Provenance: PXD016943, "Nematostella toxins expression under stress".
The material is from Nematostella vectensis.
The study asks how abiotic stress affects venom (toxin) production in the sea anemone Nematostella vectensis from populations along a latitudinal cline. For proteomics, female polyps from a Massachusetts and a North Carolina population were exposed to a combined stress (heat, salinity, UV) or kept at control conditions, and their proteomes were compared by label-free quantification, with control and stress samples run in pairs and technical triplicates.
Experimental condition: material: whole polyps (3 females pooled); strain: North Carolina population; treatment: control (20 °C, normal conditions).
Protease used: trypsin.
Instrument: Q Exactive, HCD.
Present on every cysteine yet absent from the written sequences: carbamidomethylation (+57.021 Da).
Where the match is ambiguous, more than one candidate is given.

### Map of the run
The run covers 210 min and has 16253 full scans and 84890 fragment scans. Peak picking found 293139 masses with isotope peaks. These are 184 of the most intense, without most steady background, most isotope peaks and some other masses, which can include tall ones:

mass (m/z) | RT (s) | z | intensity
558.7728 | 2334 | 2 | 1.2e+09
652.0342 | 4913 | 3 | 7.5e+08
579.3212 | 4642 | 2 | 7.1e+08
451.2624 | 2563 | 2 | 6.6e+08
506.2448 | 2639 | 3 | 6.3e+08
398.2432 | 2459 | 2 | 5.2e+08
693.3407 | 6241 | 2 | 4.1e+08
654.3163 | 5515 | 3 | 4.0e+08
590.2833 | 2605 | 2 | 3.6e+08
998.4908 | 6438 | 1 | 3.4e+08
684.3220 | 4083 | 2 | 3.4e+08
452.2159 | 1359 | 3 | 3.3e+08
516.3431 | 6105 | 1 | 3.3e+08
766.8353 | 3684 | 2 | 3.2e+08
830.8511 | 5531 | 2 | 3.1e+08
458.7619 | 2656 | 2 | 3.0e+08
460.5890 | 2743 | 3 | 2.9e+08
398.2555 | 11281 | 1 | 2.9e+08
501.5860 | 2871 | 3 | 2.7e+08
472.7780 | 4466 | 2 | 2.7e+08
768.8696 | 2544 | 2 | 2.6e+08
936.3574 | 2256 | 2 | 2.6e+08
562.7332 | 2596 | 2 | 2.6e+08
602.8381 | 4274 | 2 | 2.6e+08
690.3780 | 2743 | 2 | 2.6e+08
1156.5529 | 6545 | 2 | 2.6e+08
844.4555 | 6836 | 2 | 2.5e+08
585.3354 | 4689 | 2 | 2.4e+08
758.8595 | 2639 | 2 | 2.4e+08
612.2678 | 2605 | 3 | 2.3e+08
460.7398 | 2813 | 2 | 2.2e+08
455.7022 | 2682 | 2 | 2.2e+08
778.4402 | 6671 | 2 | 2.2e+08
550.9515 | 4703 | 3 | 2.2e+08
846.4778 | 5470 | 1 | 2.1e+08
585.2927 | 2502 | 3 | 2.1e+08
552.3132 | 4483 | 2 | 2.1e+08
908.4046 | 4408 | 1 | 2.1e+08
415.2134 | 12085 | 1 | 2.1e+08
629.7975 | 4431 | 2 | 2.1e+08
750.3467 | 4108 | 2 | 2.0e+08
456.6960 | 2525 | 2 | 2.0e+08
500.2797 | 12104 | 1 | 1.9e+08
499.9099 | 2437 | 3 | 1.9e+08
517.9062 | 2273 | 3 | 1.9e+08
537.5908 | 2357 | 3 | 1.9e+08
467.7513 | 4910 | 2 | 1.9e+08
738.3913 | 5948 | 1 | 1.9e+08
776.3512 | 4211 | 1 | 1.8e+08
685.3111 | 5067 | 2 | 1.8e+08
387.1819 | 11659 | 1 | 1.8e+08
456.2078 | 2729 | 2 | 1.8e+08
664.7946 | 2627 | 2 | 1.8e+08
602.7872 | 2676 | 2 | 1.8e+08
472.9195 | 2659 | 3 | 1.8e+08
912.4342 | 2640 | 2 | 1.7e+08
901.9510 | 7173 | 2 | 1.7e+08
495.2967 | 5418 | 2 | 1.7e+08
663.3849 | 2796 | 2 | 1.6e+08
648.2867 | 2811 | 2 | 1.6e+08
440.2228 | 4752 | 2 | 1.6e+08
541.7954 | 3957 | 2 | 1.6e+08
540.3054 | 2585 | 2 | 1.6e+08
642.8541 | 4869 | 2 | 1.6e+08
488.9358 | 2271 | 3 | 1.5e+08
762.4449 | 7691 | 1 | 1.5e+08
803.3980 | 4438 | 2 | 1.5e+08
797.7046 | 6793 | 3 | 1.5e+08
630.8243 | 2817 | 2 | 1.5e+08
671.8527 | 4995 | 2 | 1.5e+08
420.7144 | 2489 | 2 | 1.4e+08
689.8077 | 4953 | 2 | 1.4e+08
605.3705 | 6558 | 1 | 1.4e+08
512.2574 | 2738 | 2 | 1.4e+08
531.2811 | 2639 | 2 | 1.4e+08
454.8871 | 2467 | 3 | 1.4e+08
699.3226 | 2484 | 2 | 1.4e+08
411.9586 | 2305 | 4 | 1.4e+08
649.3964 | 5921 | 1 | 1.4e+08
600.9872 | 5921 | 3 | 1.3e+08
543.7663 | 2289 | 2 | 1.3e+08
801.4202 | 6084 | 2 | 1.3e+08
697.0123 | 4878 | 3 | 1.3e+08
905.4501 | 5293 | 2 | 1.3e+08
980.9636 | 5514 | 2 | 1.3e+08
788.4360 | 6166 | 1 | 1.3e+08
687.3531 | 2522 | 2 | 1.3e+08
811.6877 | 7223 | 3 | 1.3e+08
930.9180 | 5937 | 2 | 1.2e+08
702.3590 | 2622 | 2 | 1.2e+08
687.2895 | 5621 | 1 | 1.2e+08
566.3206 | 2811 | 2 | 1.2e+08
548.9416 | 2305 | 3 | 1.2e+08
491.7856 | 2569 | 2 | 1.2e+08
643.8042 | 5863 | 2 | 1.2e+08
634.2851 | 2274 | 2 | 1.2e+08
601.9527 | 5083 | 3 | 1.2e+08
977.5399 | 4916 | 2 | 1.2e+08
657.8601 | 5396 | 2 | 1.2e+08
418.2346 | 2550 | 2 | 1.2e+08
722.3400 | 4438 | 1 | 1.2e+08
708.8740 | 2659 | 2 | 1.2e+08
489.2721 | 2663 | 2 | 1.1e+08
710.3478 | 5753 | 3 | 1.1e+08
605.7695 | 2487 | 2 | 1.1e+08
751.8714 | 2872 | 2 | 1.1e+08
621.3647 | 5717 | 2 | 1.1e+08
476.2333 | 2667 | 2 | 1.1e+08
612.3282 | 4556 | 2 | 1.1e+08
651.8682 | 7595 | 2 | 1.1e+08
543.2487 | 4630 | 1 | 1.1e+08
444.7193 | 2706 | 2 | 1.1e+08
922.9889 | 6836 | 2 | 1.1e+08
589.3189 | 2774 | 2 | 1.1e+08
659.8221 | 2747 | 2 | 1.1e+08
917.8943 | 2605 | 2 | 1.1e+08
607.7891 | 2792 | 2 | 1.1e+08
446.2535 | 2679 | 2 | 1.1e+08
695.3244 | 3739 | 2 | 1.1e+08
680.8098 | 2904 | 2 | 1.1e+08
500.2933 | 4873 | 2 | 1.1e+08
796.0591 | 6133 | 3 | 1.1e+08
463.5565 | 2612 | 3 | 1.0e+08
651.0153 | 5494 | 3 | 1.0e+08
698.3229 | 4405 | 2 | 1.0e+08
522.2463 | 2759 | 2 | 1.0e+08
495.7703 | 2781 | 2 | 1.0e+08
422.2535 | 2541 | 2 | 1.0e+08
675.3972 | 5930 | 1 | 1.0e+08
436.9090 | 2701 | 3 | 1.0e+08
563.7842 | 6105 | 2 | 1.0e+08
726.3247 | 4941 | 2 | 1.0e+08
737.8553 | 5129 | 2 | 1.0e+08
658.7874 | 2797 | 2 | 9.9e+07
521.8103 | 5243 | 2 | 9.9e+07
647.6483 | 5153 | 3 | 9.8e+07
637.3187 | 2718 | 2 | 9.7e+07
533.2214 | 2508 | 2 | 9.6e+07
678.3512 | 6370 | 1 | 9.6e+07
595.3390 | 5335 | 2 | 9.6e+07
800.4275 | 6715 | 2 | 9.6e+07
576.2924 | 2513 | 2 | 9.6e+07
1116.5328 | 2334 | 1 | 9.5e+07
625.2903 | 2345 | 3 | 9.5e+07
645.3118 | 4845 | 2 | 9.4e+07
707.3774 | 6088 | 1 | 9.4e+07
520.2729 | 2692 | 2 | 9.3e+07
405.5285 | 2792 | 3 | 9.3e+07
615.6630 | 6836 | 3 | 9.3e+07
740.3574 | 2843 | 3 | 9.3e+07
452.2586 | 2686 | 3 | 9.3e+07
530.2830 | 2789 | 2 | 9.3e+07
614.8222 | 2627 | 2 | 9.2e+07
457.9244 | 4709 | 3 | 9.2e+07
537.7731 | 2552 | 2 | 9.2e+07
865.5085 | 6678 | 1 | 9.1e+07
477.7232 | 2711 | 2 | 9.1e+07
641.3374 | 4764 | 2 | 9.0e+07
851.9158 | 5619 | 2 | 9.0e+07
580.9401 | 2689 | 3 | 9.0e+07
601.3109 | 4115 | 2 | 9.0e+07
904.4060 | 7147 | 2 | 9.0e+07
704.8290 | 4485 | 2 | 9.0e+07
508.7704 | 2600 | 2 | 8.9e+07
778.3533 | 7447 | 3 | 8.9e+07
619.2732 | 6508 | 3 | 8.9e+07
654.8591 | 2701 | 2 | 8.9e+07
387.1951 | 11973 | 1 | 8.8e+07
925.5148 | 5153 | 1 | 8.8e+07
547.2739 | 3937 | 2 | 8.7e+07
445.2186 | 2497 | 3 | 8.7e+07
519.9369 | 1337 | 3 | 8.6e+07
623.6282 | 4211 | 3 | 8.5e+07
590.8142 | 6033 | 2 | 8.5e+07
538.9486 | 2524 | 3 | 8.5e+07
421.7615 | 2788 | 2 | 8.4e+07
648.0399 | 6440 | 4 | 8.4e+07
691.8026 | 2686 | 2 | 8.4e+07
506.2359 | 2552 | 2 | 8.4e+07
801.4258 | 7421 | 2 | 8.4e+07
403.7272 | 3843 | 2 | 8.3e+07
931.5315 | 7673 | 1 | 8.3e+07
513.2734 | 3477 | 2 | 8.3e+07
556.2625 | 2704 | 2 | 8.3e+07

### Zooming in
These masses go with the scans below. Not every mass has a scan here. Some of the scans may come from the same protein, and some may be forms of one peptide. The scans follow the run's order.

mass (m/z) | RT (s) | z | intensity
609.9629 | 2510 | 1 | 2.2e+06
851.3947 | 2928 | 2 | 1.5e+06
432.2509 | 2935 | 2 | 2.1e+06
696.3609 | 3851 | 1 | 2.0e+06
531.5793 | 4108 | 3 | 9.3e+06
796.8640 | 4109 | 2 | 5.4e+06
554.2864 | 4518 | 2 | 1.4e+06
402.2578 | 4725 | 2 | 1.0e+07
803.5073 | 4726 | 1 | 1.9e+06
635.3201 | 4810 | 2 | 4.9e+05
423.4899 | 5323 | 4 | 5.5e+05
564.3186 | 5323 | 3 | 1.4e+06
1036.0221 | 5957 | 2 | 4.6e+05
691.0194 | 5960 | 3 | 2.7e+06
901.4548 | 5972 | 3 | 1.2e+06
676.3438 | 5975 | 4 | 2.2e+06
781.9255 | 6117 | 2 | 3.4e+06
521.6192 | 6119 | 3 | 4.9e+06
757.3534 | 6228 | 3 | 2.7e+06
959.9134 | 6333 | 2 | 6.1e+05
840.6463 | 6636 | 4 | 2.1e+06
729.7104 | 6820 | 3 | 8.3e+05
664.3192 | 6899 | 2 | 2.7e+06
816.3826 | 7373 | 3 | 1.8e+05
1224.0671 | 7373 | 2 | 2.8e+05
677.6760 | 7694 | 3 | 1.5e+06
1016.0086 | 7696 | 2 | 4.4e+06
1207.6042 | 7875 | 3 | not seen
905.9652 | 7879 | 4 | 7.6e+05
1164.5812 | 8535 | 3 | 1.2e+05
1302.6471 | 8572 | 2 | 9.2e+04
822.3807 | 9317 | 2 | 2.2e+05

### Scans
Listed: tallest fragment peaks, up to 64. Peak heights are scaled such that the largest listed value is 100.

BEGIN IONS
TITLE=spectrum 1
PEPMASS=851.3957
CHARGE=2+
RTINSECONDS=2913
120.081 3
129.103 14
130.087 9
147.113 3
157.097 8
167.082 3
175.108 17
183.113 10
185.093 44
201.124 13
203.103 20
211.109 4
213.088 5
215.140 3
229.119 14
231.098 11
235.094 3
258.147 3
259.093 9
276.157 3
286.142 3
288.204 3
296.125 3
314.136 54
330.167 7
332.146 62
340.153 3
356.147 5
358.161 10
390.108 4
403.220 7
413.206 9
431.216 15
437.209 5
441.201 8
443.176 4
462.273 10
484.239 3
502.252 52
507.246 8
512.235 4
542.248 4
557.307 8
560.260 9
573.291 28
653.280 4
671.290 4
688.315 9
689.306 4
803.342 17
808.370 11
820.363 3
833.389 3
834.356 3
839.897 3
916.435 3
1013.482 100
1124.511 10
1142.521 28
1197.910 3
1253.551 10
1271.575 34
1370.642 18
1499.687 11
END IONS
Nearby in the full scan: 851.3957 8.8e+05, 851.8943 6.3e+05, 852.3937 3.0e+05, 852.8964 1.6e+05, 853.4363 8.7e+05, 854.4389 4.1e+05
What each peak is:
147.113: y1+ +K
276.157: y2+ +E
502.252: y4+ +PE
573.291: y5+ +A
688.315: y6+ +D
803.342: y7+ +D
916.435: y8+ +I
1013.482: y9+ +P
507.246: y9++
1142.521: y10+ +E
1271.575: y11+ +E
1370.642: y12+ +V
1499.687: y13+ +E
203.103: b2+ +TT
332.146: b3+ +E
431.216: b4+ +V
560.260: b5+ +E
689.306: b6+ +E
129.103: y1-H2O+
130.087: y1-NH3+
258.147: y2-H2O+
484.239: y4-H2O+
1124.511: y10-H2O+
1253.551: y11-H2O+
185.093: b2-H2O+
314.136: b3-H2O+
413.206: b4-H2O+
542.248: b5-H2O+
671.290: b6-H2O+
175.108: a2+
403.220: a4+
201.124: int(EV-CO)
211.109: int(EV-H2O)
213.088: int(TE-H2O)
229.119: int(EV)
231.098: int(TE)
259.093: int(EE)
330.167: int(TEV)
340.153: int(EVE-H2O)
356.147: int(EEP)
358.161: int(EVE)
441.201: int(PIDD)
512.235: int(PIDDA)
Ranked matches:
* TTEVEEPIDDAPEEK [99%]
From: Histidine kinase/HSP90-like ATPase domain-containing protein (NEMVEDRAFT_v1g181671, A7RT97)

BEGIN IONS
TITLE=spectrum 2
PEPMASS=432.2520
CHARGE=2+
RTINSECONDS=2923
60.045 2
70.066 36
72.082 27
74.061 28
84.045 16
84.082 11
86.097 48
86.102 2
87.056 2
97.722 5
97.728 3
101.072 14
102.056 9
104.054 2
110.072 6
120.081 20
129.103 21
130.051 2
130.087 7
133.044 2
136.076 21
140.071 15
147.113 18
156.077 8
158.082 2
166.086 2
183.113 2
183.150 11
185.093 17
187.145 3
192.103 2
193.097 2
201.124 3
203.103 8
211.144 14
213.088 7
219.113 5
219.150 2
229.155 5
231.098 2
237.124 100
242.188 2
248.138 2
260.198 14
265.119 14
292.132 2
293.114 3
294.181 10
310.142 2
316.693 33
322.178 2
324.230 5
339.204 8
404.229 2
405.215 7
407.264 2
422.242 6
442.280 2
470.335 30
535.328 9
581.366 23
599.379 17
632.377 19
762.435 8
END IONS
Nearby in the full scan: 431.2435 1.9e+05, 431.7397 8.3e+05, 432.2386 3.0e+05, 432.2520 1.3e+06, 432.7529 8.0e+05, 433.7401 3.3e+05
What each peak is:
147.113: y1+ +K
260.198: y2+ +L
470.335: y4+ +PL
599.379: y5+ +E
762.435: y6+ +Y
265.119: b2+ +TY
129.103: y1-H2O+
130.087: y1-NH3+
242.188: y2-H2O+
581.366: y5-H2O+
74.061: a1+
237.124: a2+
183.150: int(PL-CO)
211.144: int(PL)
293.114: int(YE)
324.230: int(PLL)
70.066: imm. P
84.045: imm. E-H2O
84.082: imm. K-NH3
86.097: imm. L/I
102.056: imm. E
136.076: imm. Y
Ranked matches:
* TYEPLLK [98%]
From: Histidine kinase/HSP90-like ATPase domain-containing protein (NEMVEDRAFT_v1g181671, A7RT97)

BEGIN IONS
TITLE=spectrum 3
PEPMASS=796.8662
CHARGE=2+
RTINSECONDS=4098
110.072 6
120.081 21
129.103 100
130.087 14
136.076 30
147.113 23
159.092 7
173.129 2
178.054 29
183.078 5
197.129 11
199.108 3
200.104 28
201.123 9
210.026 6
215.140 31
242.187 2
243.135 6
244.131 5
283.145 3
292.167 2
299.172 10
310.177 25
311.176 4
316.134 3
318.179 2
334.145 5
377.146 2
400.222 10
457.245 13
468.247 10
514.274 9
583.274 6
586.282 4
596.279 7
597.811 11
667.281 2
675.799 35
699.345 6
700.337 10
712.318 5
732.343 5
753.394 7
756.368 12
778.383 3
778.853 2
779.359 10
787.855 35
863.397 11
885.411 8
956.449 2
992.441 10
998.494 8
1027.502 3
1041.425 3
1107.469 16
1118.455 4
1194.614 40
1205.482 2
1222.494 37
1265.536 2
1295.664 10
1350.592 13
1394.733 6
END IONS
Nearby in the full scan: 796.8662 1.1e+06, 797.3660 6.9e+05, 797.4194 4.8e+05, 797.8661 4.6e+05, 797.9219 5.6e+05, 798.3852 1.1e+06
What each peak is:
147.113: y1+ +K
310.177: y2+ +Y
457.245: y3+ +F
700.337: y5+ +NE
863.397: y6+ +Y
992.441: y7+ +E
1107.469: y8+ +D
1222.494: y9+ +D
1350.592: y10+ +K
675.799: y10++
732.343: y11++ +I
243.135: b2+ +EI
129.103: y1-H2O+
130.087: y1-NH3+
292.167: y2-H2O+
667.281: y10-NH3++
468.247: b4-H2O+
583.274: b5-H2O+
712.318: b6-H2O+
1265.536: b10-H2O+
215.140: a2+
787.855: parent-H2O++
242.187: int(IK)
244.131: int(KD)
120.081: imm. F
136.076: imm. Y
Ranked matches:
* EIKDDEYNEFYK [99%]
From: Histidine kinase/HSP90-like ATPase domain-containing protein (NEMVEDRAFT_v1g181671, A7RT97)

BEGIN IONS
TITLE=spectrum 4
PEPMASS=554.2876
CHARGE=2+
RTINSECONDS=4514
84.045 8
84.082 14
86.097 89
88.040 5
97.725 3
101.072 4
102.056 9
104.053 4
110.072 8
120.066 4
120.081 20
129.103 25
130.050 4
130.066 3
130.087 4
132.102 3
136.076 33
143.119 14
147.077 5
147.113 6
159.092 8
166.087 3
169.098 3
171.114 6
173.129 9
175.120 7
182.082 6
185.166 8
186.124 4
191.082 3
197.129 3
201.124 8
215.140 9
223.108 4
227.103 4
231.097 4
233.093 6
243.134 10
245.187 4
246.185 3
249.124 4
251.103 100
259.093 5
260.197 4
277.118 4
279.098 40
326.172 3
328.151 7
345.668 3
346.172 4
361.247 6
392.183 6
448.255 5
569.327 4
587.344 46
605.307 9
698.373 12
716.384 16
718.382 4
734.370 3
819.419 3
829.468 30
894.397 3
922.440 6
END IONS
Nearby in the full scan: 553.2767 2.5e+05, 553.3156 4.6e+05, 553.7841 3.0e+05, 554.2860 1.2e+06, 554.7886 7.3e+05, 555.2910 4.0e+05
What each peak is:
147.113: y1+ +K
260.197: y2+ +I
361.247: y3+ +T
587.344: y5+ +PE
716.384: y6+ +E
829.468: y7+ +L
279.098: b2+ +DY
392.183: b3+ +L
129.103: y1-H2O+
130.087: y1-NH3+
569.327: y5-H2O+
698.373: y6-H2O+
88.040: a1+
251.103: a2+
197.129: int(TI-H2O)
215.140: int(TI)
227.103: int(EP)
231.097: int(ET)
243.134: int(LE)
328.151: int(PET)
84.045: imm. E-H2O
84.082: imm. K-NH3
86.097: imm. L/I
102.056: imm. E
136.076: imm. Y
Ranked matches:
* DYLEPETIK [99%]
From: Histidine kinase/HSP90-like ATPase domain-containing protein (NEMVEDRAFT_v1g181671, A7RT97)

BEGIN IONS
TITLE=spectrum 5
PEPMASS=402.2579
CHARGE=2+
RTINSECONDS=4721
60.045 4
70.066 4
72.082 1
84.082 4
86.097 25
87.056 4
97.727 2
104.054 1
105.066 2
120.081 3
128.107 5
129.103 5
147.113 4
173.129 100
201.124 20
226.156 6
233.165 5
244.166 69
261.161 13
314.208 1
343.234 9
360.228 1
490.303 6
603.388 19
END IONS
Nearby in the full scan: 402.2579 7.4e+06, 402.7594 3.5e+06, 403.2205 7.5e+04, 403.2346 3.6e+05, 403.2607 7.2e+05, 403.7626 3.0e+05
What each peak is:
147.113: y1+ +K
244.166: y2+ +P
343.234: y3+ +V
490.303: y4+ +F
603.388: y5+ +L
201.124: b2+ +SI
314.208: b3+ +L
129.103: y1-H2O+
226.156: y2-H2O+
60.045: a1+
173.129: a2+
233.165: int(LF-CO)
261.161: int(LF)
360.228: int(LFV)
70.066: imm. P
72.082: imm. V
84.082: imm. K-NH3
86.097: imm. L/I
120.081: imm. F
Ranked matches:
* SILFVPK [99%]
From: Histidine kinase/HSP90-like ATPase domain-containing protein (NEMVEDRAFT_v1g181671, A7RT97)

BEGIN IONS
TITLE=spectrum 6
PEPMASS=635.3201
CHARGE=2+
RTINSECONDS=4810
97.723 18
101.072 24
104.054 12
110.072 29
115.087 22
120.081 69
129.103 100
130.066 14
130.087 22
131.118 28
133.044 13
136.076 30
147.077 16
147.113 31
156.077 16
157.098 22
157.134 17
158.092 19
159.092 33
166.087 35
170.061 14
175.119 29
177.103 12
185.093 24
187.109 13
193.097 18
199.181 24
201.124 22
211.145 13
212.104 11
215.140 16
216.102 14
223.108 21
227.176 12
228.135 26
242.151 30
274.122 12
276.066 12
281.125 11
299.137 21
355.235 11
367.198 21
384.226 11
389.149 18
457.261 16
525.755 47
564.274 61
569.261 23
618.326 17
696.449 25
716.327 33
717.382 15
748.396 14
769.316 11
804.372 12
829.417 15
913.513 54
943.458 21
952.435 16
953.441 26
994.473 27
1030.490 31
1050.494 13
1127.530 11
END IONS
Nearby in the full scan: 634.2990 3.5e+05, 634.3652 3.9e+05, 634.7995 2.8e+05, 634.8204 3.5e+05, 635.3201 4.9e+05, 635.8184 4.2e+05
What each peak is:
147.113: y1+ +K
367.198: y3+ +YG
569.261: y5+ +SD
716.327: y6+ +F
829.417: y7+ +L
943.458: y8+ +N
1030.490: y9+ +S
1127.530: y10+ +P
564.274: y10++
129.103: y1-H2O+
130.087: y1-NH3+
187.109: y2-NH3+
115.087: a2+
281.125: int(PSN-H2O)
299.137: int(PSN)
120.081: imm. F
136.076: imm. Y
Ranked matches:
* AAPSNLFSDYGK [90%]
From: Histidine kinase/HSP90-like ATPase domain-containing protein (NEMVEDRAFT_v1g181671, A7RT97)

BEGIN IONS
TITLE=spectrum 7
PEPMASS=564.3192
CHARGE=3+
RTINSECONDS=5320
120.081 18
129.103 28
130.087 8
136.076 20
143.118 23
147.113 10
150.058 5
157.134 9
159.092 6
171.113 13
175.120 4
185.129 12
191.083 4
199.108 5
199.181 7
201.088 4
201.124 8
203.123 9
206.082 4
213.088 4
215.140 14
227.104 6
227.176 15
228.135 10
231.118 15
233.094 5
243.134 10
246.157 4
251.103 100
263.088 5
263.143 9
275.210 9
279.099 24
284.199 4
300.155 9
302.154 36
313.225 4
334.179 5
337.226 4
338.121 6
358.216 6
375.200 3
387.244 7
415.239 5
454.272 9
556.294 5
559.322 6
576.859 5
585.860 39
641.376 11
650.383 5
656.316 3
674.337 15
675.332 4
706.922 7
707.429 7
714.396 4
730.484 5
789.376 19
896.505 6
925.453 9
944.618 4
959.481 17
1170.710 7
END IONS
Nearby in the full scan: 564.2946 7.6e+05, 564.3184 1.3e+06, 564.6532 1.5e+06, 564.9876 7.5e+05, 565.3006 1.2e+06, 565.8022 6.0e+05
Compared with scan 4, the neutral mass is about 583.38 Da heavier. Shared peaks include that scan's b2+ and y1+. Shifted by that mass: scan 4's y3+ to 944.618 (y8+ here), y5+ to 1170.710 (y10+ here).
What each peak is:
147.113: y1+ +K
275.210: y2+ +K
730.484: y6+
944.618: y8+ +TI
1170.710: y10+ +PE
585.860: y10++
650.383: y11++ +E
706.922: y12++ +L
279.099: b2+ +DY
129.103: y1-H2O+
130.087: y1-NH3+
576.859: y10-H2O++
641.376: y11-H2O++
251.103: a2+
136.076: imm. Y
707.429: y12++ M+1
Ranked matches:
* DYLEPETIKDLVKK [99%]
From: Histidine kinase/HSP90-like ATPase domain-containing protein (NEMVEDRAFT_v1g181671, A7RT97)

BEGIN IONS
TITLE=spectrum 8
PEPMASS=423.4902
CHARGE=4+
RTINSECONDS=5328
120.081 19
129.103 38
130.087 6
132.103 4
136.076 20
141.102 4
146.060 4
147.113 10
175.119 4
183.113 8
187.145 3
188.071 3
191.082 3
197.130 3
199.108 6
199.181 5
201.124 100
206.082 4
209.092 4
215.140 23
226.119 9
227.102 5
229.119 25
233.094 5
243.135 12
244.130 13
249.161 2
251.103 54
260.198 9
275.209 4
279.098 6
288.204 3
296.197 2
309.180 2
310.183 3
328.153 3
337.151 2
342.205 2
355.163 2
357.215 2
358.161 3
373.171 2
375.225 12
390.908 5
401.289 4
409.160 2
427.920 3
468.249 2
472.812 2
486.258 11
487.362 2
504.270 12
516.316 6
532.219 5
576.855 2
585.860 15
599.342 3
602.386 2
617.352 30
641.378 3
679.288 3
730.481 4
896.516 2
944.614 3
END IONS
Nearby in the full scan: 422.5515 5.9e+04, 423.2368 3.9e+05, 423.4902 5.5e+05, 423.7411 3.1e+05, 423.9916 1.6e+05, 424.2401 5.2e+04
The same neutral mass as scan 7, at another charge and at about the same time. Recurring here: scan 7's b2+, y1+, y2+, y6+, y8+ and y10++.
What each peak is:
147.113: y1+ +K
275.209: y2+ +K
487.362: y4+ +LV
602.386: y5+ +D
730.481: y6+ +K
944.614: y8+ +TI
472.812: y8++
585.860: y10++ +PE
390.908: y10+++
279.098: b2+ +DY
129.103: y1-H2O+
130.087: y1-NH3+
576.855: y10-H2O++
641.378: y11-H2O++
251.103: a2+
328.153: int(PET)
357.215: int(IKD)
136.076: imm. Y
Ranked matches:
* DYLEPETIKDLVKK [99%]
From: Histidine kinase/HSP90-like ATPase domain-containing protein (NEMVEDRAFT_v1g181671, A7RT97)
Probably co-isolated: EVIEDIK (2+), giving b2+ 229.119, y2+ 260.198, b3+ 342.205, y3+ 375.225, y4+ 504.270, y5+ 617.352

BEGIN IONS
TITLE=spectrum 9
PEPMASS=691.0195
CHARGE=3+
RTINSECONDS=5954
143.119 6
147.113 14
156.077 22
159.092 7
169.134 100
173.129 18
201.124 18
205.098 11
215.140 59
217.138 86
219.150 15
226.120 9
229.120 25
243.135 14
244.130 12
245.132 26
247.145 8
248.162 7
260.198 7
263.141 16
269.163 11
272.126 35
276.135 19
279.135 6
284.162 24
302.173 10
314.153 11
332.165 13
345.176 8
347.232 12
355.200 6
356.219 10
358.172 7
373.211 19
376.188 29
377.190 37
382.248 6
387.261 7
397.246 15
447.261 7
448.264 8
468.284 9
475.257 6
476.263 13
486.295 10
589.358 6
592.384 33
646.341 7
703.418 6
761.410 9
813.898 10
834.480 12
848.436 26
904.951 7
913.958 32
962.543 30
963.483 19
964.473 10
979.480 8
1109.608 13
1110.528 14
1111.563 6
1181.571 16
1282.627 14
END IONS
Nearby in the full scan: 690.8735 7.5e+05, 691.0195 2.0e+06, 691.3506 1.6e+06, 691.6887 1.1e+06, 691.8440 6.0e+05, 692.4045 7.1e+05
What each peak is:
147.113: y1+ +K
260.198: y2+ +I
347.232: y3+ +S
589.358: y5+ +EL
761.410: y7+ +GD
848.436: y8+ +S
1110.528: y10+ +FD
1181.571: y11+ +A
1282.627: y12+ +T
813.898: y15++ +TDK
913.958: y17++ +SL
979.480: y18++ +M
245.132: b2+ +LM
332.165: b3+ +S
904.951: y17-H2O++
314.153: b3-H2O+
217.138: a2+
284.162: int(SLT-H2O)
302.173: int(SLT)
345.176: int(TDK)
Ranked matches:
* LMSLTDKTAFDSGDELSIK [99%]
From: Histidine kinase/HSP90-like ATPase domain-containing protein (NEMVEDRAFT_v1g181671, A7RT97)

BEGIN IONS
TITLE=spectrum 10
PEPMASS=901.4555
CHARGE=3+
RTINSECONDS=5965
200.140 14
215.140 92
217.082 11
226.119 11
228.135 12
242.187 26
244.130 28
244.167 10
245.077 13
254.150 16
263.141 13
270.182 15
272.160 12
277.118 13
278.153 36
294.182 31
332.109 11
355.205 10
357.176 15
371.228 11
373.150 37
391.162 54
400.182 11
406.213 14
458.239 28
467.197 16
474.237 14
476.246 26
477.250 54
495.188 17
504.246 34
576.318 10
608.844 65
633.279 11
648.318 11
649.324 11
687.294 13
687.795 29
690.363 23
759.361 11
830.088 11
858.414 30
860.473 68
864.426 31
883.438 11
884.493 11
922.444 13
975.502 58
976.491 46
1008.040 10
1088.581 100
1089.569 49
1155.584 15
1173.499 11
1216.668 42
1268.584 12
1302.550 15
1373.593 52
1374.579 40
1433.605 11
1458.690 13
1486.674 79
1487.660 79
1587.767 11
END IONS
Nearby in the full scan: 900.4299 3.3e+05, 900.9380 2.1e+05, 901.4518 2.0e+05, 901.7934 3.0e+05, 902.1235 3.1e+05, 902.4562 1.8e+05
What each peak is:
278.153: y2+ +MK
406.213: y3+ +Q
477.250: y4+ +A
576.318: y5+ +V
690.363: y6+ +N
860.473: y8+ +GL
975.502: y9+ +D
1088.581: y10+ +L
1216.668: y11+ +K
608.844: y11++
217.082: b2+ +TD
332.109: b3+ +D
1173.499: b10+
1302.550: b11+ +E
1373.593: b12+ +A
687.294: b12++
1486.674: b13+ +I
864.426: b15++ +KL
200.140: int(VQ-CO)
228.135: int(VQ)
242.187: int(IK)
245.077: int(DE)
400.182: int(DGLN)
Ranked matches:
* TDDEAVQREEEAIKLDGLNVAQMK [99%]
From: Histidine kinase/HSP90-like ATPase domain-containing protein (NEMVEDRAFT_v1g181671, A7RT97)

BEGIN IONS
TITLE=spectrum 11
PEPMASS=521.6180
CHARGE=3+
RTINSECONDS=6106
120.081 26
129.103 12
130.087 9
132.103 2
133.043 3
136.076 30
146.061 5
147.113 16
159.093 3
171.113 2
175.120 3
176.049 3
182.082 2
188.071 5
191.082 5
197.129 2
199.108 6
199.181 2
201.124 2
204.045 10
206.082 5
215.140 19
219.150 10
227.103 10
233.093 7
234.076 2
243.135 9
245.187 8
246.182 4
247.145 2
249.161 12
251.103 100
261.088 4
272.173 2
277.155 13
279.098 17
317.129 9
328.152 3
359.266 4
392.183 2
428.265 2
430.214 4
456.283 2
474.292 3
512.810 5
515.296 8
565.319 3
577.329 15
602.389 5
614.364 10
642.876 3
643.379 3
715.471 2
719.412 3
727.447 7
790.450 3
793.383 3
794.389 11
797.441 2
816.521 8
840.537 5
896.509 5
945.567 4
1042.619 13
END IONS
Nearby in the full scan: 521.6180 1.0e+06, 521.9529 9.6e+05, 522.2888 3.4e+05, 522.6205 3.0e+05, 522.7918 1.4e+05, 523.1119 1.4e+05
Compared with scan 8, this peptide measures about 128.10 Da lighter. The peaks in common include that scan's b2+ and y1+. Moved by the same mass: that scan's y4+ to 359.266 (y3+ here), y5+ to 474.292 (y4+ here), y6+ to 602.389 (y5+ here), y8+ to 816.521 (y7+ here).
What each peak is:
147.113: y1+ +K
246.182: y2+ +V
359.266: y3+ +L
474.292: y4+ +D
602.389: y5+ +K
715.471: y6+ +I
816.521: y7+ +T
945.567: y8+ +E
1042.619: y9+ +P
642.876: y11++ +LE
279.098: b2+ +DY
392.183: b3+ +L
129.103: y1-H2O+
130.087: y1-NH3+
456.283: y4-H2O+
512.810: y9-H2O++
577.329: y10-H2O++
261.088: b2-H2O+
251.103: a2+
197.129: int(TI-H2O)
199.108: int(EP-CO)
215.140: int(TI)
227.103: int(EP)
243.135: int(LE)
249.161: int(YL-CO)
277.155: int(YL)
328.152: int(PET)
136.076: imm. Y
643.379: y11++ M+1
Ranked matches:
* DYLEPETIKDLVK [99%]
From: Histidine kinase/HSP90-like ATPase domain-containing protein (NEMVEDRAFT_v1g181671, A7RT97)

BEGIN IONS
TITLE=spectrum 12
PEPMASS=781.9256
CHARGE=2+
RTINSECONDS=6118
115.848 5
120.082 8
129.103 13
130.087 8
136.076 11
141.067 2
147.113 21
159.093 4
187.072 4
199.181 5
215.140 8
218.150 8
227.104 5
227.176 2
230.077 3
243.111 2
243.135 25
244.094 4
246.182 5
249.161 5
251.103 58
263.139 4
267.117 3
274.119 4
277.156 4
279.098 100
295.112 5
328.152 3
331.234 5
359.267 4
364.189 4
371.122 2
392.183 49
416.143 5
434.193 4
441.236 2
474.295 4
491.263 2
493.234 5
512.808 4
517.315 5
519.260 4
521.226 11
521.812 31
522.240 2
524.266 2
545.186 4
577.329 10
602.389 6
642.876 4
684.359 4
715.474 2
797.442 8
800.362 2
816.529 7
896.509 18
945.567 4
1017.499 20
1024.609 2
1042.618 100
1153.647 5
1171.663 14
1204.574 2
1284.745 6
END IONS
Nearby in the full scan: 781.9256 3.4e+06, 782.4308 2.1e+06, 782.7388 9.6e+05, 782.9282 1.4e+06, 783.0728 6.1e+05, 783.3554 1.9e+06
The same neutral mass as scan 11, in a different charge state and at about the same time. The peaks in common include scan 11's y3+, y4+, y5+, y6+, y7+, y8+, y9+ and y11++.
What each peak is:
147.113: y1+ +K
246.182: y2+ +V
359.267: y3+ +L
474.295: y4+ +D
602.389: y5+ +K
715.474: y6+ +I
816.529: y7+ +T
945.567: y8+ +E
1042.618: y9+ +P
521.812: y9++
1171.663: y10+ +E
1284.745: y11+ +L
642.876: y11++
279.098: b2+ +DY
392.183: b3+ +L
521.226: b4+ +E
1204.574: b10+
129.103: y1-H2O+
130.087: y1-NH3+
1024.609: y9-H2O+
512.808: y9-H2O++
1153.647: y10-H2O+
577.329: y10-H2O++
251.103: a2+
364.189: a3+
493.234: a4+
215.140: int(TI)
227.104: int(EP)
243.135: int(LE)
249.161: int(YL-CO)
277.156: int(YL)
328.152: int(PET)
441.236: int(PETI)
684.359: int(PETIKD)
136.076: imm. Y
Ranked matches:
* DYLEPETIKDLVK [99%]
From: Histidine kinase/HSP90-like ATPase domain-containing protein (NEMVEDRAFT_v1g181671, A7RT97)

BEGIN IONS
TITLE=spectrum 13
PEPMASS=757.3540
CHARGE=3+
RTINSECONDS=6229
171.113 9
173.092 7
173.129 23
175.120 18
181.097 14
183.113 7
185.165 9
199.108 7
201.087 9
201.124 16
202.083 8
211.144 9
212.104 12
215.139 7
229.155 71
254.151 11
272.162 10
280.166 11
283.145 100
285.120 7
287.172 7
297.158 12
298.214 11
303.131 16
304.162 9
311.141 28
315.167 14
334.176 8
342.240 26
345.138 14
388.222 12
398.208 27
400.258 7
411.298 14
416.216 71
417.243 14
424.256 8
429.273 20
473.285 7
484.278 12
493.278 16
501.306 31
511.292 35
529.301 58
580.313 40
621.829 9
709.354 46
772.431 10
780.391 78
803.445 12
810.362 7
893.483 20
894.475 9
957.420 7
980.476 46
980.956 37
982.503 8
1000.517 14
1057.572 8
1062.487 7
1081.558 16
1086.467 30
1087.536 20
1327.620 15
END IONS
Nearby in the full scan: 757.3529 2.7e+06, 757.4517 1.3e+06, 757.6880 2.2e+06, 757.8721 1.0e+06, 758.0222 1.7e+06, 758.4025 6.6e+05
What each peak is:
175.120: y1+ +R
304.162: y2+ +E
417.243: y3+ +I
580.313: y4+ +Y
709.354: y5+ +E
780.391: y6+ +A
893.483: y7+ +L
1081.558: y9+ +TS
1327.620: y11+ +DM
311.141: b2+ +FY
283.145: a2+
254.151: int(SLA-H2O)
272.162: int(SLA)
Ranked matches:
* FYSSNSEKDMTSLAEYIER [99%]
From: Histidine kinase/HSP90-like ATPase domain-containing protein (NEMVEDRAFT_v1g181671, A7RT97)

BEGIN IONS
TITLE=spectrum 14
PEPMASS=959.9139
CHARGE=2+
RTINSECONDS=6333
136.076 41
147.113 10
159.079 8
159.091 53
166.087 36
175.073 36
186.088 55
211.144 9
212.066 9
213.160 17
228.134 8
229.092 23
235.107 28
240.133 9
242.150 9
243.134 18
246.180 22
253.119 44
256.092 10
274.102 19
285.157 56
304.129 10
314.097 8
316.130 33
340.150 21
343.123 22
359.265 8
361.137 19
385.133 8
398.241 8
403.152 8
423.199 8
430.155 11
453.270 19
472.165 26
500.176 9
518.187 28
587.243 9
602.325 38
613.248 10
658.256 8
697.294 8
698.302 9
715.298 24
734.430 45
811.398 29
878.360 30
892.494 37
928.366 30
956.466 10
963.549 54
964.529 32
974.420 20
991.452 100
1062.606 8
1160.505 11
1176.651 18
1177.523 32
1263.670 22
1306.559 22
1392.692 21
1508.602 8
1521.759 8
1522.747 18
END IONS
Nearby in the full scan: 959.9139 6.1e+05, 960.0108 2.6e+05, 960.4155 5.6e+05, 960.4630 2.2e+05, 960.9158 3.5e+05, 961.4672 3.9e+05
What each peak is:
166.087: y1+ +F
253.119: y2+ +S
340.150: y3+ +S
613.248: y6+ +SDA
928.366: y8+ +WE
229.092: b2+ +NN
587.243: b5+ +DDK
715.298: b6+ +Q
878.360: b7+ +Y
991.452: b8+ +I
1177.523: b9+ +W
1306.559: b10+ +E
697.294: b11++ +S
1508.602: b12+ +D
235.107: y2-H2O+
212.066: b2-NH3+
974.420: b8-NH3+
1160.505: b9-NH3+
316.130: a3+
175.073: int(SS)
256.092: int(SDA-H2O)
274.102: int(SDA)
361.137: int(SDAS)
518.187: int(WESD)
136.076: imm. Y
159.091: imm. W
Ranked matches:
* NNDDKQYIWESDASSF [99%]
From: Histidine kinase/HSP90-like ATPase domain-containing protein (NEMVEDRAFT_v1g181671, A7RT97)

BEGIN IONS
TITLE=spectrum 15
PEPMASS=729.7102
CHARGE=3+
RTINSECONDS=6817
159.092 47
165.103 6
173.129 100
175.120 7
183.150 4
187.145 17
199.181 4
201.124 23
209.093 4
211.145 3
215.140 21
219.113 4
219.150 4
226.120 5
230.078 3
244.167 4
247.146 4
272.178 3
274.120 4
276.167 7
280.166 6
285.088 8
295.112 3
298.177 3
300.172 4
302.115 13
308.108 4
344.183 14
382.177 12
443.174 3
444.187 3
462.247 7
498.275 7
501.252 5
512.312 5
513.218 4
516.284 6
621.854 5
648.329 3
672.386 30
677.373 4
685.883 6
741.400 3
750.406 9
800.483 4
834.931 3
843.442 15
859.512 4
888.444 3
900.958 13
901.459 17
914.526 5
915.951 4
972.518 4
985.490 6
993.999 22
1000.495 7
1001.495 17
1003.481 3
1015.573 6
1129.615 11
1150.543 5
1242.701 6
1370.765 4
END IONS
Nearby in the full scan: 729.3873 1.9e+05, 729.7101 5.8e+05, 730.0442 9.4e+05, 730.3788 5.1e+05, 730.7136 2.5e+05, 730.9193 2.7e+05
What each peak is:
175.120: y1+ +R
276.167: y2+ +T
462.247: y3+ +W
672.386: y5+ +PI
800.483: y6+ +K
914.526: y7+ +N
1015.573: y8+ +T
1129.615: y9+ +N
1242.701: y10+ +L
621.854: y10++
1370.765: y11+ +Q
685.883: y11++
750.406: y12++ +E
843.442: y13++ +W
900.958: y14++ +D
993.999: y15++ +W
201.124: b2+ +TV
677.373: y11-NH3++
741.400: y12-H2O++
834.931: y13-NH3++
985.490: y15-NH3++
173.129: a2+
183.150: int(PI-CO)
211.145: int(PI)
272.178: int(IW-CO)
274.120: int(WD-CO)
300.172: int(IW)
302.115: int(WD)
444.187: int(WEQ)
498.275: int(PIWT)
159.092: imm. W
901.459: y14++ M+1
Ranked matches:
* TVWDWEQLNTNKPIWTR [99%]
From: Histidine kinase/HSP90-like ATPase domain-containing protein (NEMVEDRAFT_v1g181671, A7RT97)

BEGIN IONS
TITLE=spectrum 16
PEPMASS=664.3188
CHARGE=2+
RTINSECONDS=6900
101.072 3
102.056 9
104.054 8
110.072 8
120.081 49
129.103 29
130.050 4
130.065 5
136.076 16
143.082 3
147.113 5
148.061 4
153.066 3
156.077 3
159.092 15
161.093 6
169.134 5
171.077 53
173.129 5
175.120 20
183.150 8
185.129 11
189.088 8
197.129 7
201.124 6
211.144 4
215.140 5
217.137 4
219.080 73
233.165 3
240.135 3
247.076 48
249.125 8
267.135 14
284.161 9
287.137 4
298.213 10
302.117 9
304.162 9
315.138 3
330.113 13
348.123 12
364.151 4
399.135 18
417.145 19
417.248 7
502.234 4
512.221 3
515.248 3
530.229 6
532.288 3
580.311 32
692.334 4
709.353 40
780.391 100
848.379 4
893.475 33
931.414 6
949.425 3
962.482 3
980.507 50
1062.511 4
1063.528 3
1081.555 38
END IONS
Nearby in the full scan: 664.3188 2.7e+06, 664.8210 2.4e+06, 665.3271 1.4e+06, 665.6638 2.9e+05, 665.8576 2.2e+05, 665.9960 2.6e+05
Compared with scan 13, the neutral mass is about 942.42 Da lighter. The peaks in common include scan 13's y1+, y2+, y3+, y4+, y5+, y6+, y7+ and y9+.
What each peak is:
175.120: y1+ +R
304.162: y2+ +E
417.248: y3+ +I
580.311: y4+ +Y
709.353: y5+ +E
780.391: y6+ +A
893.475: y7+ +L
980.507: y8+ +S
1081.555: y9+ +T
247.076: b2+ +DM
348.123: b3+ +T
287.137: y2-NH3+
330.113: b3-H2O+
417.145: b4-H2O+
530.229: b5-H2O+
219.080: a2+
161.093: int(TS-CO)
171.077: int(TS-H2O)
173.129: int(SL-CO)
185.129: int(LA)
189.088: int(TS)
201.124: int(SL)
364.151: int(AEY)
102.056: imm. E
104.054: imm. M
136.076: imm. Y
Ranked matches:
* DMTSLAEYIER [99%]
From: Histidine kinase/HSP90-like ATPase domain-containing protein (NEMVEDRAFT_v1g181671, A7RT97)

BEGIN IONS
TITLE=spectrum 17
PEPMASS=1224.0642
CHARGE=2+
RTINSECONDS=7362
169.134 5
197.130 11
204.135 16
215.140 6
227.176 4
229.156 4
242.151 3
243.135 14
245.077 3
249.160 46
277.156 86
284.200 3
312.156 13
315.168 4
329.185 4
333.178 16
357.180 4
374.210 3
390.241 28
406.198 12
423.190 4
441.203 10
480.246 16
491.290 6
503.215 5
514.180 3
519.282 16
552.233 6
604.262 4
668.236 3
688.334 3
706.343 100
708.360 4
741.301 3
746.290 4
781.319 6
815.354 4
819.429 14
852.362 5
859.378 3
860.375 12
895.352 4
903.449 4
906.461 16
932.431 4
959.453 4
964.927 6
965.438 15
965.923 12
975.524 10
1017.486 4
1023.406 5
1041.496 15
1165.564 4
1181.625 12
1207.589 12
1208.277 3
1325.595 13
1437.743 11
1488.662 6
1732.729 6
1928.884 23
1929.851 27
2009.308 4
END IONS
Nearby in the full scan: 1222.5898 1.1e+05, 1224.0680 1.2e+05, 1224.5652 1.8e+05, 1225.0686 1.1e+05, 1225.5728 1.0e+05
What each peak is:
204.135: y2+ +GK
333.178: y3+ +E
480.246: y4+ +F
706.343: y6+ +PE
819.429: y7+ +L
906.461: y8+ +S
1165.564: y10+ +MQ
1325.595: y11+ +C
1488.662: y12+ +Y
1732.729: y14+ +DE
964.927: y16++ +PV
277.156: b2+ +YL
390.241: b3+ +I
519.282: b4+ +E
315.168: y3-H2O+
688.334: y6-H2O+
1017.486: y9-NH3+
249.160: a2+
491.290: a4+
169.134: int(PV-CO)
197.130: int(PV)
215.140: int(IE-CO)
227.176: int(LI)
243.135: int(IE)
245.077: int(DE)
312.156: int(PVD)
329.185: int(QSL)
441.203: int(EPVD)
503.215: int(PEFE)
604.262: int(PVDEY)
Ranked matches:
* YLIEPVDEYCMQSLPEFEGK [99%]
From: Histidine kinase/HSP90-like ATPase domain-containing protein (NEMVEDRAFT_v1g181671, A7RT97)

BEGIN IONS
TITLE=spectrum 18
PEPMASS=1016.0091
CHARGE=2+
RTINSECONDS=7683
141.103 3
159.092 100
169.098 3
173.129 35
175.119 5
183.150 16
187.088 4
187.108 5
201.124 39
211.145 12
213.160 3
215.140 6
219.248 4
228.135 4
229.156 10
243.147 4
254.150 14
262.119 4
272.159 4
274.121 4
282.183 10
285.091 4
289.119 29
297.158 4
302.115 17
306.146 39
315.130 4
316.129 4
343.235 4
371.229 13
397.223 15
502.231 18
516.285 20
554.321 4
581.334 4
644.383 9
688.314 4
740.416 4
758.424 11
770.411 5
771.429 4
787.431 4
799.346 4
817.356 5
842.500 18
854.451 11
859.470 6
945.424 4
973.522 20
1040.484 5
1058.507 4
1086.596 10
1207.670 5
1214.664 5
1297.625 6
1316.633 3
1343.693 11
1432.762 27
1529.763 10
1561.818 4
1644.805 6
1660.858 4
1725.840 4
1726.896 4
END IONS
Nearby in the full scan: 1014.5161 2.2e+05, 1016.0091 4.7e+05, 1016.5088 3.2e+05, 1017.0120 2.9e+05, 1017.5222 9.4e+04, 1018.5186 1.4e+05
Relative to scan 15, the neutral mass is about 156.11 Da lighter. Shared peaks include scan 15's b2+. Shifted by that mass: scan 15's y3+ to 306.146 (y2+ here), y5+ to 516.285 (y4+ here), y6+ to 644.383 (y5+ here), y7+ to 758.424 (y6+ here), y8+ to 859.470 (y7+ here).
What each peak is:
306.146: y2+ +WT
516.285: y4+ +PI
644.383: y5+ +K
758.424: y6+ +N
859.470: y7+ +T
973.522: y8+ +N
1086.596: y9+ +L
1214.664: y10+ +Q
1343.693: y11+ +E
1529.763: y12+ +W
1644.805: y13+ +D
201.124: b2+ +TV
502.231: b4+ +WD
688.314: b5+ +W
817.356: b6+ +E
945.424: b7+ +Q
1058.507: b8+ +L
1725.840: b14+
740.416: y6-H2O+
799.346: b6-H2O+
1040.484: b8-H2O+
173.129: a2+
183.150: int(PI-CO)
211.145: int(PI)
228.135: int(LN)
243.147: int(NK)
274.121: int(WD-CO)
302.115: int(WD)
316.129: int(WE)
397.223: int(PIW)
159.092: imm. W
Ranked matches:
* TVWDWEQLNTNKPIWT [99%]
From: Histidine kinase/HSP90-like ATPase domain-containing protein (NEMVEDRAFT_v1g181671, A7RT97)

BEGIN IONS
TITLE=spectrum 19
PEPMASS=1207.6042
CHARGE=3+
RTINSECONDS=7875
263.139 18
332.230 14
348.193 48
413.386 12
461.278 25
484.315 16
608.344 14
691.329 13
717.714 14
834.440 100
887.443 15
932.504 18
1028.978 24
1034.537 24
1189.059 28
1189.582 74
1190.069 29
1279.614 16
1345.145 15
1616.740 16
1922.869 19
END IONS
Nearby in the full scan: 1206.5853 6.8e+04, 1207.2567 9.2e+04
What each peak is:
332.230: y3+ +GKK
461.278: y4+ +E
608.344: y5+ +F
834.440: y7+ +PE
1034.537: y9+ +SL
1616.740: y13+
1028.978: y17++
484.315: b4+
932.504: b8+
1279.614: y21-NH3++
Ranked matches:
* LLKEGYEVLYLIEPVDEYCMQSLPEFEGKK as its M+1 isotope [80%]
* LLKEGYEVLYLIEPVDEYCMQ(+0.98)SLPEFEGKK [10%]
The extra dalton could be deamidation or an isotope peak.
From: Histidine kinase/HSP90-like ATPase domain-containing protein (NEMVEDRAFT_v1g181671, A7RT97)

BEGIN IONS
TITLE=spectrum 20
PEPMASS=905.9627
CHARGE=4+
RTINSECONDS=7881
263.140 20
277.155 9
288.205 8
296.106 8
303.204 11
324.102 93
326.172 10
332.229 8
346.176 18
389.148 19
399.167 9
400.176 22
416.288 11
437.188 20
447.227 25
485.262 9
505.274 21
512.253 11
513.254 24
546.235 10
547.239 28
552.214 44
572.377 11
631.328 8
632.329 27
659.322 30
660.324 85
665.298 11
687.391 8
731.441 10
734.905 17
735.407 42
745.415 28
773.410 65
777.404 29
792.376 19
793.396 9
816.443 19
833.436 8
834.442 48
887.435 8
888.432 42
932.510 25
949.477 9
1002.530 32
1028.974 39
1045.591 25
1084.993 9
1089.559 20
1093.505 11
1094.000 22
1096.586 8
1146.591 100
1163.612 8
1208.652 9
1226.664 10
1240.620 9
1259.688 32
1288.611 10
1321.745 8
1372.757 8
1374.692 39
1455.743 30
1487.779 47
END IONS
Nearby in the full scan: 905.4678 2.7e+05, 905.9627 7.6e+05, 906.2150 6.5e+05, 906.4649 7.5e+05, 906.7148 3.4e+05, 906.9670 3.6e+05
What each peak is:
332.229: y3+ +GKK
834.442: y7+
1028.974: y17++
1093.505: y18++ +E
833.436: b7+
932.510: b8+ +V
1045.591: b9+ +L
1208.652: b10+ +Y
1321.745: b11+ +L
1002.530: b17++
1084.993: y18-NH3++
1094.000: y18++ M+1
Ranked matches:
* LLKEGYEVLYLIEPVDEYCMQSLPEFEGKK as its M+1 isotope [90%]
From: Histidine kinase/HSP90-like ATPase domain-containing protein (NEMVEDRAFT_v1g181671, A7RT97)

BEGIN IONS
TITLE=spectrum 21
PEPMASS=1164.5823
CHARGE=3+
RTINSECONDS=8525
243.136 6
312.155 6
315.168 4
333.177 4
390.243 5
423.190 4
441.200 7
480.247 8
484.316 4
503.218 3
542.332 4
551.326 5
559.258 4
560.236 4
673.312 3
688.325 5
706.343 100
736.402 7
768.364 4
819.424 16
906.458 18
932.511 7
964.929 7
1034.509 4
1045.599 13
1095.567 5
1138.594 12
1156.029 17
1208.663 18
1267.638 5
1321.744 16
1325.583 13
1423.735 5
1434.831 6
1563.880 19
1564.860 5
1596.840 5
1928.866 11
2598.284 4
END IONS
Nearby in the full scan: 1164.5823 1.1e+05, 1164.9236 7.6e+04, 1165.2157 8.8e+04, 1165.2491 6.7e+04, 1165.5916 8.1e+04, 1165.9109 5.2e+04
Compared with scan 17, this peptide measures about 1044.61 Da heavier. Shared peaks include scan 17's y3+, y4+, y6+, y7+, y8+, y11+ and y16++. Moved by the same mass: scan 17's b2+ to 1321.744 (b11+ here), b3+ to 1434.831 (b12+ here), b4+ to 1563.880 (b13+ here).
What each peak is:
333.177: y3+ +EGK
480.247: y4+ +F
706.343: y6+ +PE
819.424: y7+ +L
906.458: y8+ +S
1034.509: y9+ +Q
1325.583: y11+ +CM
1928.866: y16+
964.929: y16++
484.316: b4+
932.511: b8+
1045.599: b9+ +L
1208.663: b10+ +Y
1321.744: b11+ +L
1434.831: b12+ +I
1563.880: b13+ +E
315.168: y3-H2O+
688.325: y6-H2O+
243.136: int(IE)
312.155: int(PVD)
390.243: int(LYL)
441.200: int(EPVD)
503.218: int(PEFE)
560.236: int(PEFEG)
Ranked matches:
* LLKEGYEVLYLIEPVDEYCMQSLPEFEGK [99%]
From: Histidine kinase/HSP90-like ATPase domain-containing protein (NEMVEDRAFT_v1g181671, A7RT97)

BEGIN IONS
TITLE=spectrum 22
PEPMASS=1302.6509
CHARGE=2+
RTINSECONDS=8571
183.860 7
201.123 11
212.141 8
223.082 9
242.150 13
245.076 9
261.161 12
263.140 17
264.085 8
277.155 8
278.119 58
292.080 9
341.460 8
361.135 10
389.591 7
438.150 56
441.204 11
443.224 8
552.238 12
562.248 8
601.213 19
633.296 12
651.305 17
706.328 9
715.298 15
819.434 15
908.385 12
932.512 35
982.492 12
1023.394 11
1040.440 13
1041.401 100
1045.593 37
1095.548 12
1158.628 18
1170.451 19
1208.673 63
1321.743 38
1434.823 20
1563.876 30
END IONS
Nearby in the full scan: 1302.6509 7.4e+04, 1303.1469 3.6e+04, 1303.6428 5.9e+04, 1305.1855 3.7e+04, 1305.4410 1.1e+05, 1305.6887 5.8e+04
Compared with scan 21, the neutral mass is about 887.44 Da lighter. Shared peaks include that scan's b8+, b9+, b10+, b11+, b12+ and b13+. Shifted by that mass: scan 21's y11+ to 438.150 (y3+ here).
What each peak is:
278.119: y2+ +MQ
438.150: y3+ +C
601.213: y4+ +Y
1041.401: y8+
1170.451: y9+ +E
932.512: b8+
1045.593: b9+ +L
1208.673: b10+ +Y
1321.743: b11+ +L
1434.823: b12+ +I
1563.876: b13+ +E
1023.394: y8-H2O+
245.076: int(DE)
264.085: int(CM-CO)
277.155: int(LY)
292.080: int(CM)
Ranked matches:
* LLKEGYEVLYLIEPVDEYCMQ [90%]
From: Histidine kinase/HSP90-like ATPase domain-containing protein (NEMVEDRAFT_v1g181671, A7RT97)

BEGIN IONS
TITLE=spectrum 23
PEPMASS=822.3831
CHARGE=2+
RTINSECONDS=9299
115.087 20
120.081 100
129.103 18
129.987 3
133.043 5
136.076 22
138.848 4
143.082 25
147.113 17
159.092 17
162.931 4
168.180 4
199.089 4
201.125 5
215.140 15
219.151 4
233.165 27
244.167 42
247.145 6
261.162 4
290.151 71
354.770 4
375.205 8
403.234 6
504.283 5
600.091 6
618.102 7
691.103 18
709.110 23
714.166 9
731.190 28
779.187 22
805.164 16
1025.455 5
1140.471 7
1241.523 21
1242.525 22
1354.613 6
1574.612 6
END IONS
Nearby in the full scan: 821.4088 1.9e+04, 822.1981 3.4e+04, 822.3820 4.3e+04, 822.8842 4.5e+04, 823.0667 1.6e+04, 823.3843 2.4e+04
What each peak is:
147.113: y1+ +K
244.167: y2+ +P
375.205: y3+ +M
1025.455: y8+
1140.471: y9+ +D
1241.523: y10+ +T
1354.613: y11+ +I
143.082: b1+ +(+43.01)-V
290.151: b2+ +F
403.234: b3+ +I
504.283: b4+ +T
129.103: y1-H2O+
115.087: a1+
215.140: int(IT)
233.165: int(FI-CO)
261.162: int(FI)
120.081: imm. F
1242.525: y10+ M+1
Ranked matches:
* (+43.01)-VFITDNFEEMMPK [85%]
From: Histidine kinase/HSP90-like ATPase domain-containing protein (NEMVEDRAFT_v1g181671, A7RT97)

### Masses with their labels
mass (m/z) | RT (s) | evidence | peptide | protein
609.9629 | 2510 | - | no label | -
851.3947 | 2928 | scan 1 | TTEVEEPIDDAPEEK | Histidine kinase/HSP90-like ATPase domain-containing protein (A7RT97)
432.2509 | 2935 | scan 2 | TYEPLLK | Histidine kinase/HSP90-like ATPase domain-containing protein (A7RT97)
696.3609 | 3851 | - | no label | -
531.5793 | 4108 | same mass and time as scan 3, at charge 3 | EIKDDEYNEFYK | Histidine kinase/HSP90-like ATPase domain-containing protein (A7RT97)
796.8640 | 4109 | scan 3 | EIKDDEYNEFYK | Histidine kinase/HSP90-like ATPase domain-containing protein (A7RT97)
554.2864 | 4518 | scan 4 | DYLEPETIK | Histidine kinase/HSP90-like ATPase domain-containing protein (A7RT97)
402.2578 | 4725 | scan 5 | SILFVPK | Histidine kinase/HSP90-like ATPase domain-containing protein (A7RT97)
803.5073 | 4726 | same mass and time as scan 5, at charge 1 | SILFVPK | Histidine kinase/HSP90-like ATPase domain-containing protein (A7RT97)
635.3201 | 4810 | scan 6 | AAPSNLFSDYGK | Histidine kinase/HSP90-like ATPase domain-containing protein (A7RT97)
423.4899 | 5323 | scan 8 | DYLEPETIKDLVKK | Histidine kinase/HSP90-like ATPase domain-containing protein (A7RT97)
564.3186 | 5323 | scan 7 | DYLEPETIKDLVKK | Histidine kinase/HSP90-like ATPase domain-containing protein (A7RT97)
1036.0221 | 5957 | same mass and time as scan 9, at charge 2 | LMSLTDKTAFDSGDELSIK | Histidine kinase/HSP90-like ATPase domain-containing protein (A7RT97)
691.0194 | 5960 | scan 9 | LMSLTDKTAFDSGDELSIK | Histidine kinase/HSP90-like ATPase domain-containing protein (A7RT97)
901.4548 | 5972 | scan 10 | TDDEAVQREEEAIKLDGLNVAQMK | Histidine kinase/HSP90-like ATPase domain-containing protein (A7RT97)
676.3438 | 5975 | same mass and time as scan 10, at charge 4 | TDDEAVQREEEAIKLDGLNVAQMK | Histidine kinase/HSP90-like ATPase domain-containing protein (A7RT97)
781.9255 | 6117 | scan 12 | DYLEPETIKDLVK | Histidine kinase/HSP90-like ATPase domain-containing protein (A7RT97)
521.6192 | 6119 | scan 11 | DYLEPETIKDLVK | Histidine kinase/HSP90-like ATPase domain-containing protein (A7RT97)
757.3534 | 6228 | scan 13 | FYSSNSEKDMTSLAEYIER | Histidine kinase/HSP90-like ATPase domain-containing protein (A7RT97)
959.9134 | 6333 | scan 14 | NNDDKQYIWESDASSF | Histidine kinase/HSP90-like ATPase domain-containing protein (A7RT97)
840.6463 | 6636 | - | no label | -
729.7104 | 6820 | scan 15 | TVWDWEQLNTNKPIWTR | Histidine kinase/HSP90-like ATPase domain-containing protein (A7RT97)
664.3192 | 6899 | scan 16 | DMTSLAEYIER | Histidine kinase/HSP90-like ATPase domain-containing protein (A7RT97)
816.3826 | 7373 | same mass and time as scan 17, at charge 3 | YLIEPVDEYCMQSLPEFEGK | Histidine kinase/HSP90-like ATPase domain-containing protein (A7RT97)
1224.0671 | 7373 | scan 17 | YLIEPVDEYCMQSLPEFEGK | Histidine kinase/HSP90-like ATPase domain-containing protein (A7RT97)
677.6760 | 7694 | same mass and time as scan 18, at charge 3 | TVWDWEQLNTNKPIWT | Histidine kinase/HSP90-like ATPase domain-containing protein (A7RT97)
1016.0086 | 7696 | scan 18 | TVWDWEQLNTNKPIWT | Histidine kinase/HSP90-like ATPase domain-containing protein (A7RT97)
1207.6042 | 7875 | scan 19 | LLKEGYEVLYLIEPVDEYCMQSLPEFEGKK as its M+1 isotope (uncertain) | Histidine kinase/HSP90-like ATPase domain-containing protein (A7RT97)
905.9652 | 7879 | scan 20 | LLKEGYEVLYLIEPVDEYCMQSLPEFEGKK as its M+1 isotope | Histidine kinase/HSP90-like ATPase domain-containing protein (A7RT97)
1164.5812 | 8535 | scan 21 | LLKEGYEVLYLIEPVDEYCMQSLPEFEGK | Histidine kinase/HSP90-like ATPase domain-containing protein (A7RT97)
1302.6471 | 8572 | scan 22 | LLKEGYEVLYLIEPVDEYCMQ | Histidine kinase/HSP90-like ATPase domain-containing protein (A7RT97)
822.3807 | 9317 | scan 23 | (+43.01)-VFITDNFEEMMPK | Histidine kinase/HSP90-like ATPase domain-containing protein (A7RT97)

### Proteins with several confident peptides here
- Scans 1, 2, 3, 4, 5, 6, 7, 8, 9, 10, 11, 12, 13, 14, 15, 16, 17, 18, 19, 20, 21, 22 and 23: 20 peptides of Histidine kinase/HSP90-like ATPase domain-containing protein (NEMVEDRAFT_v1g181671, A7RT97). These scans cover residues 47-70, 120-138, 217-232, 259-272, 288-302, 346-362, 366-377, 402-420, 432-444, 528-546, 574-603 and 631-637 of its 847 residues.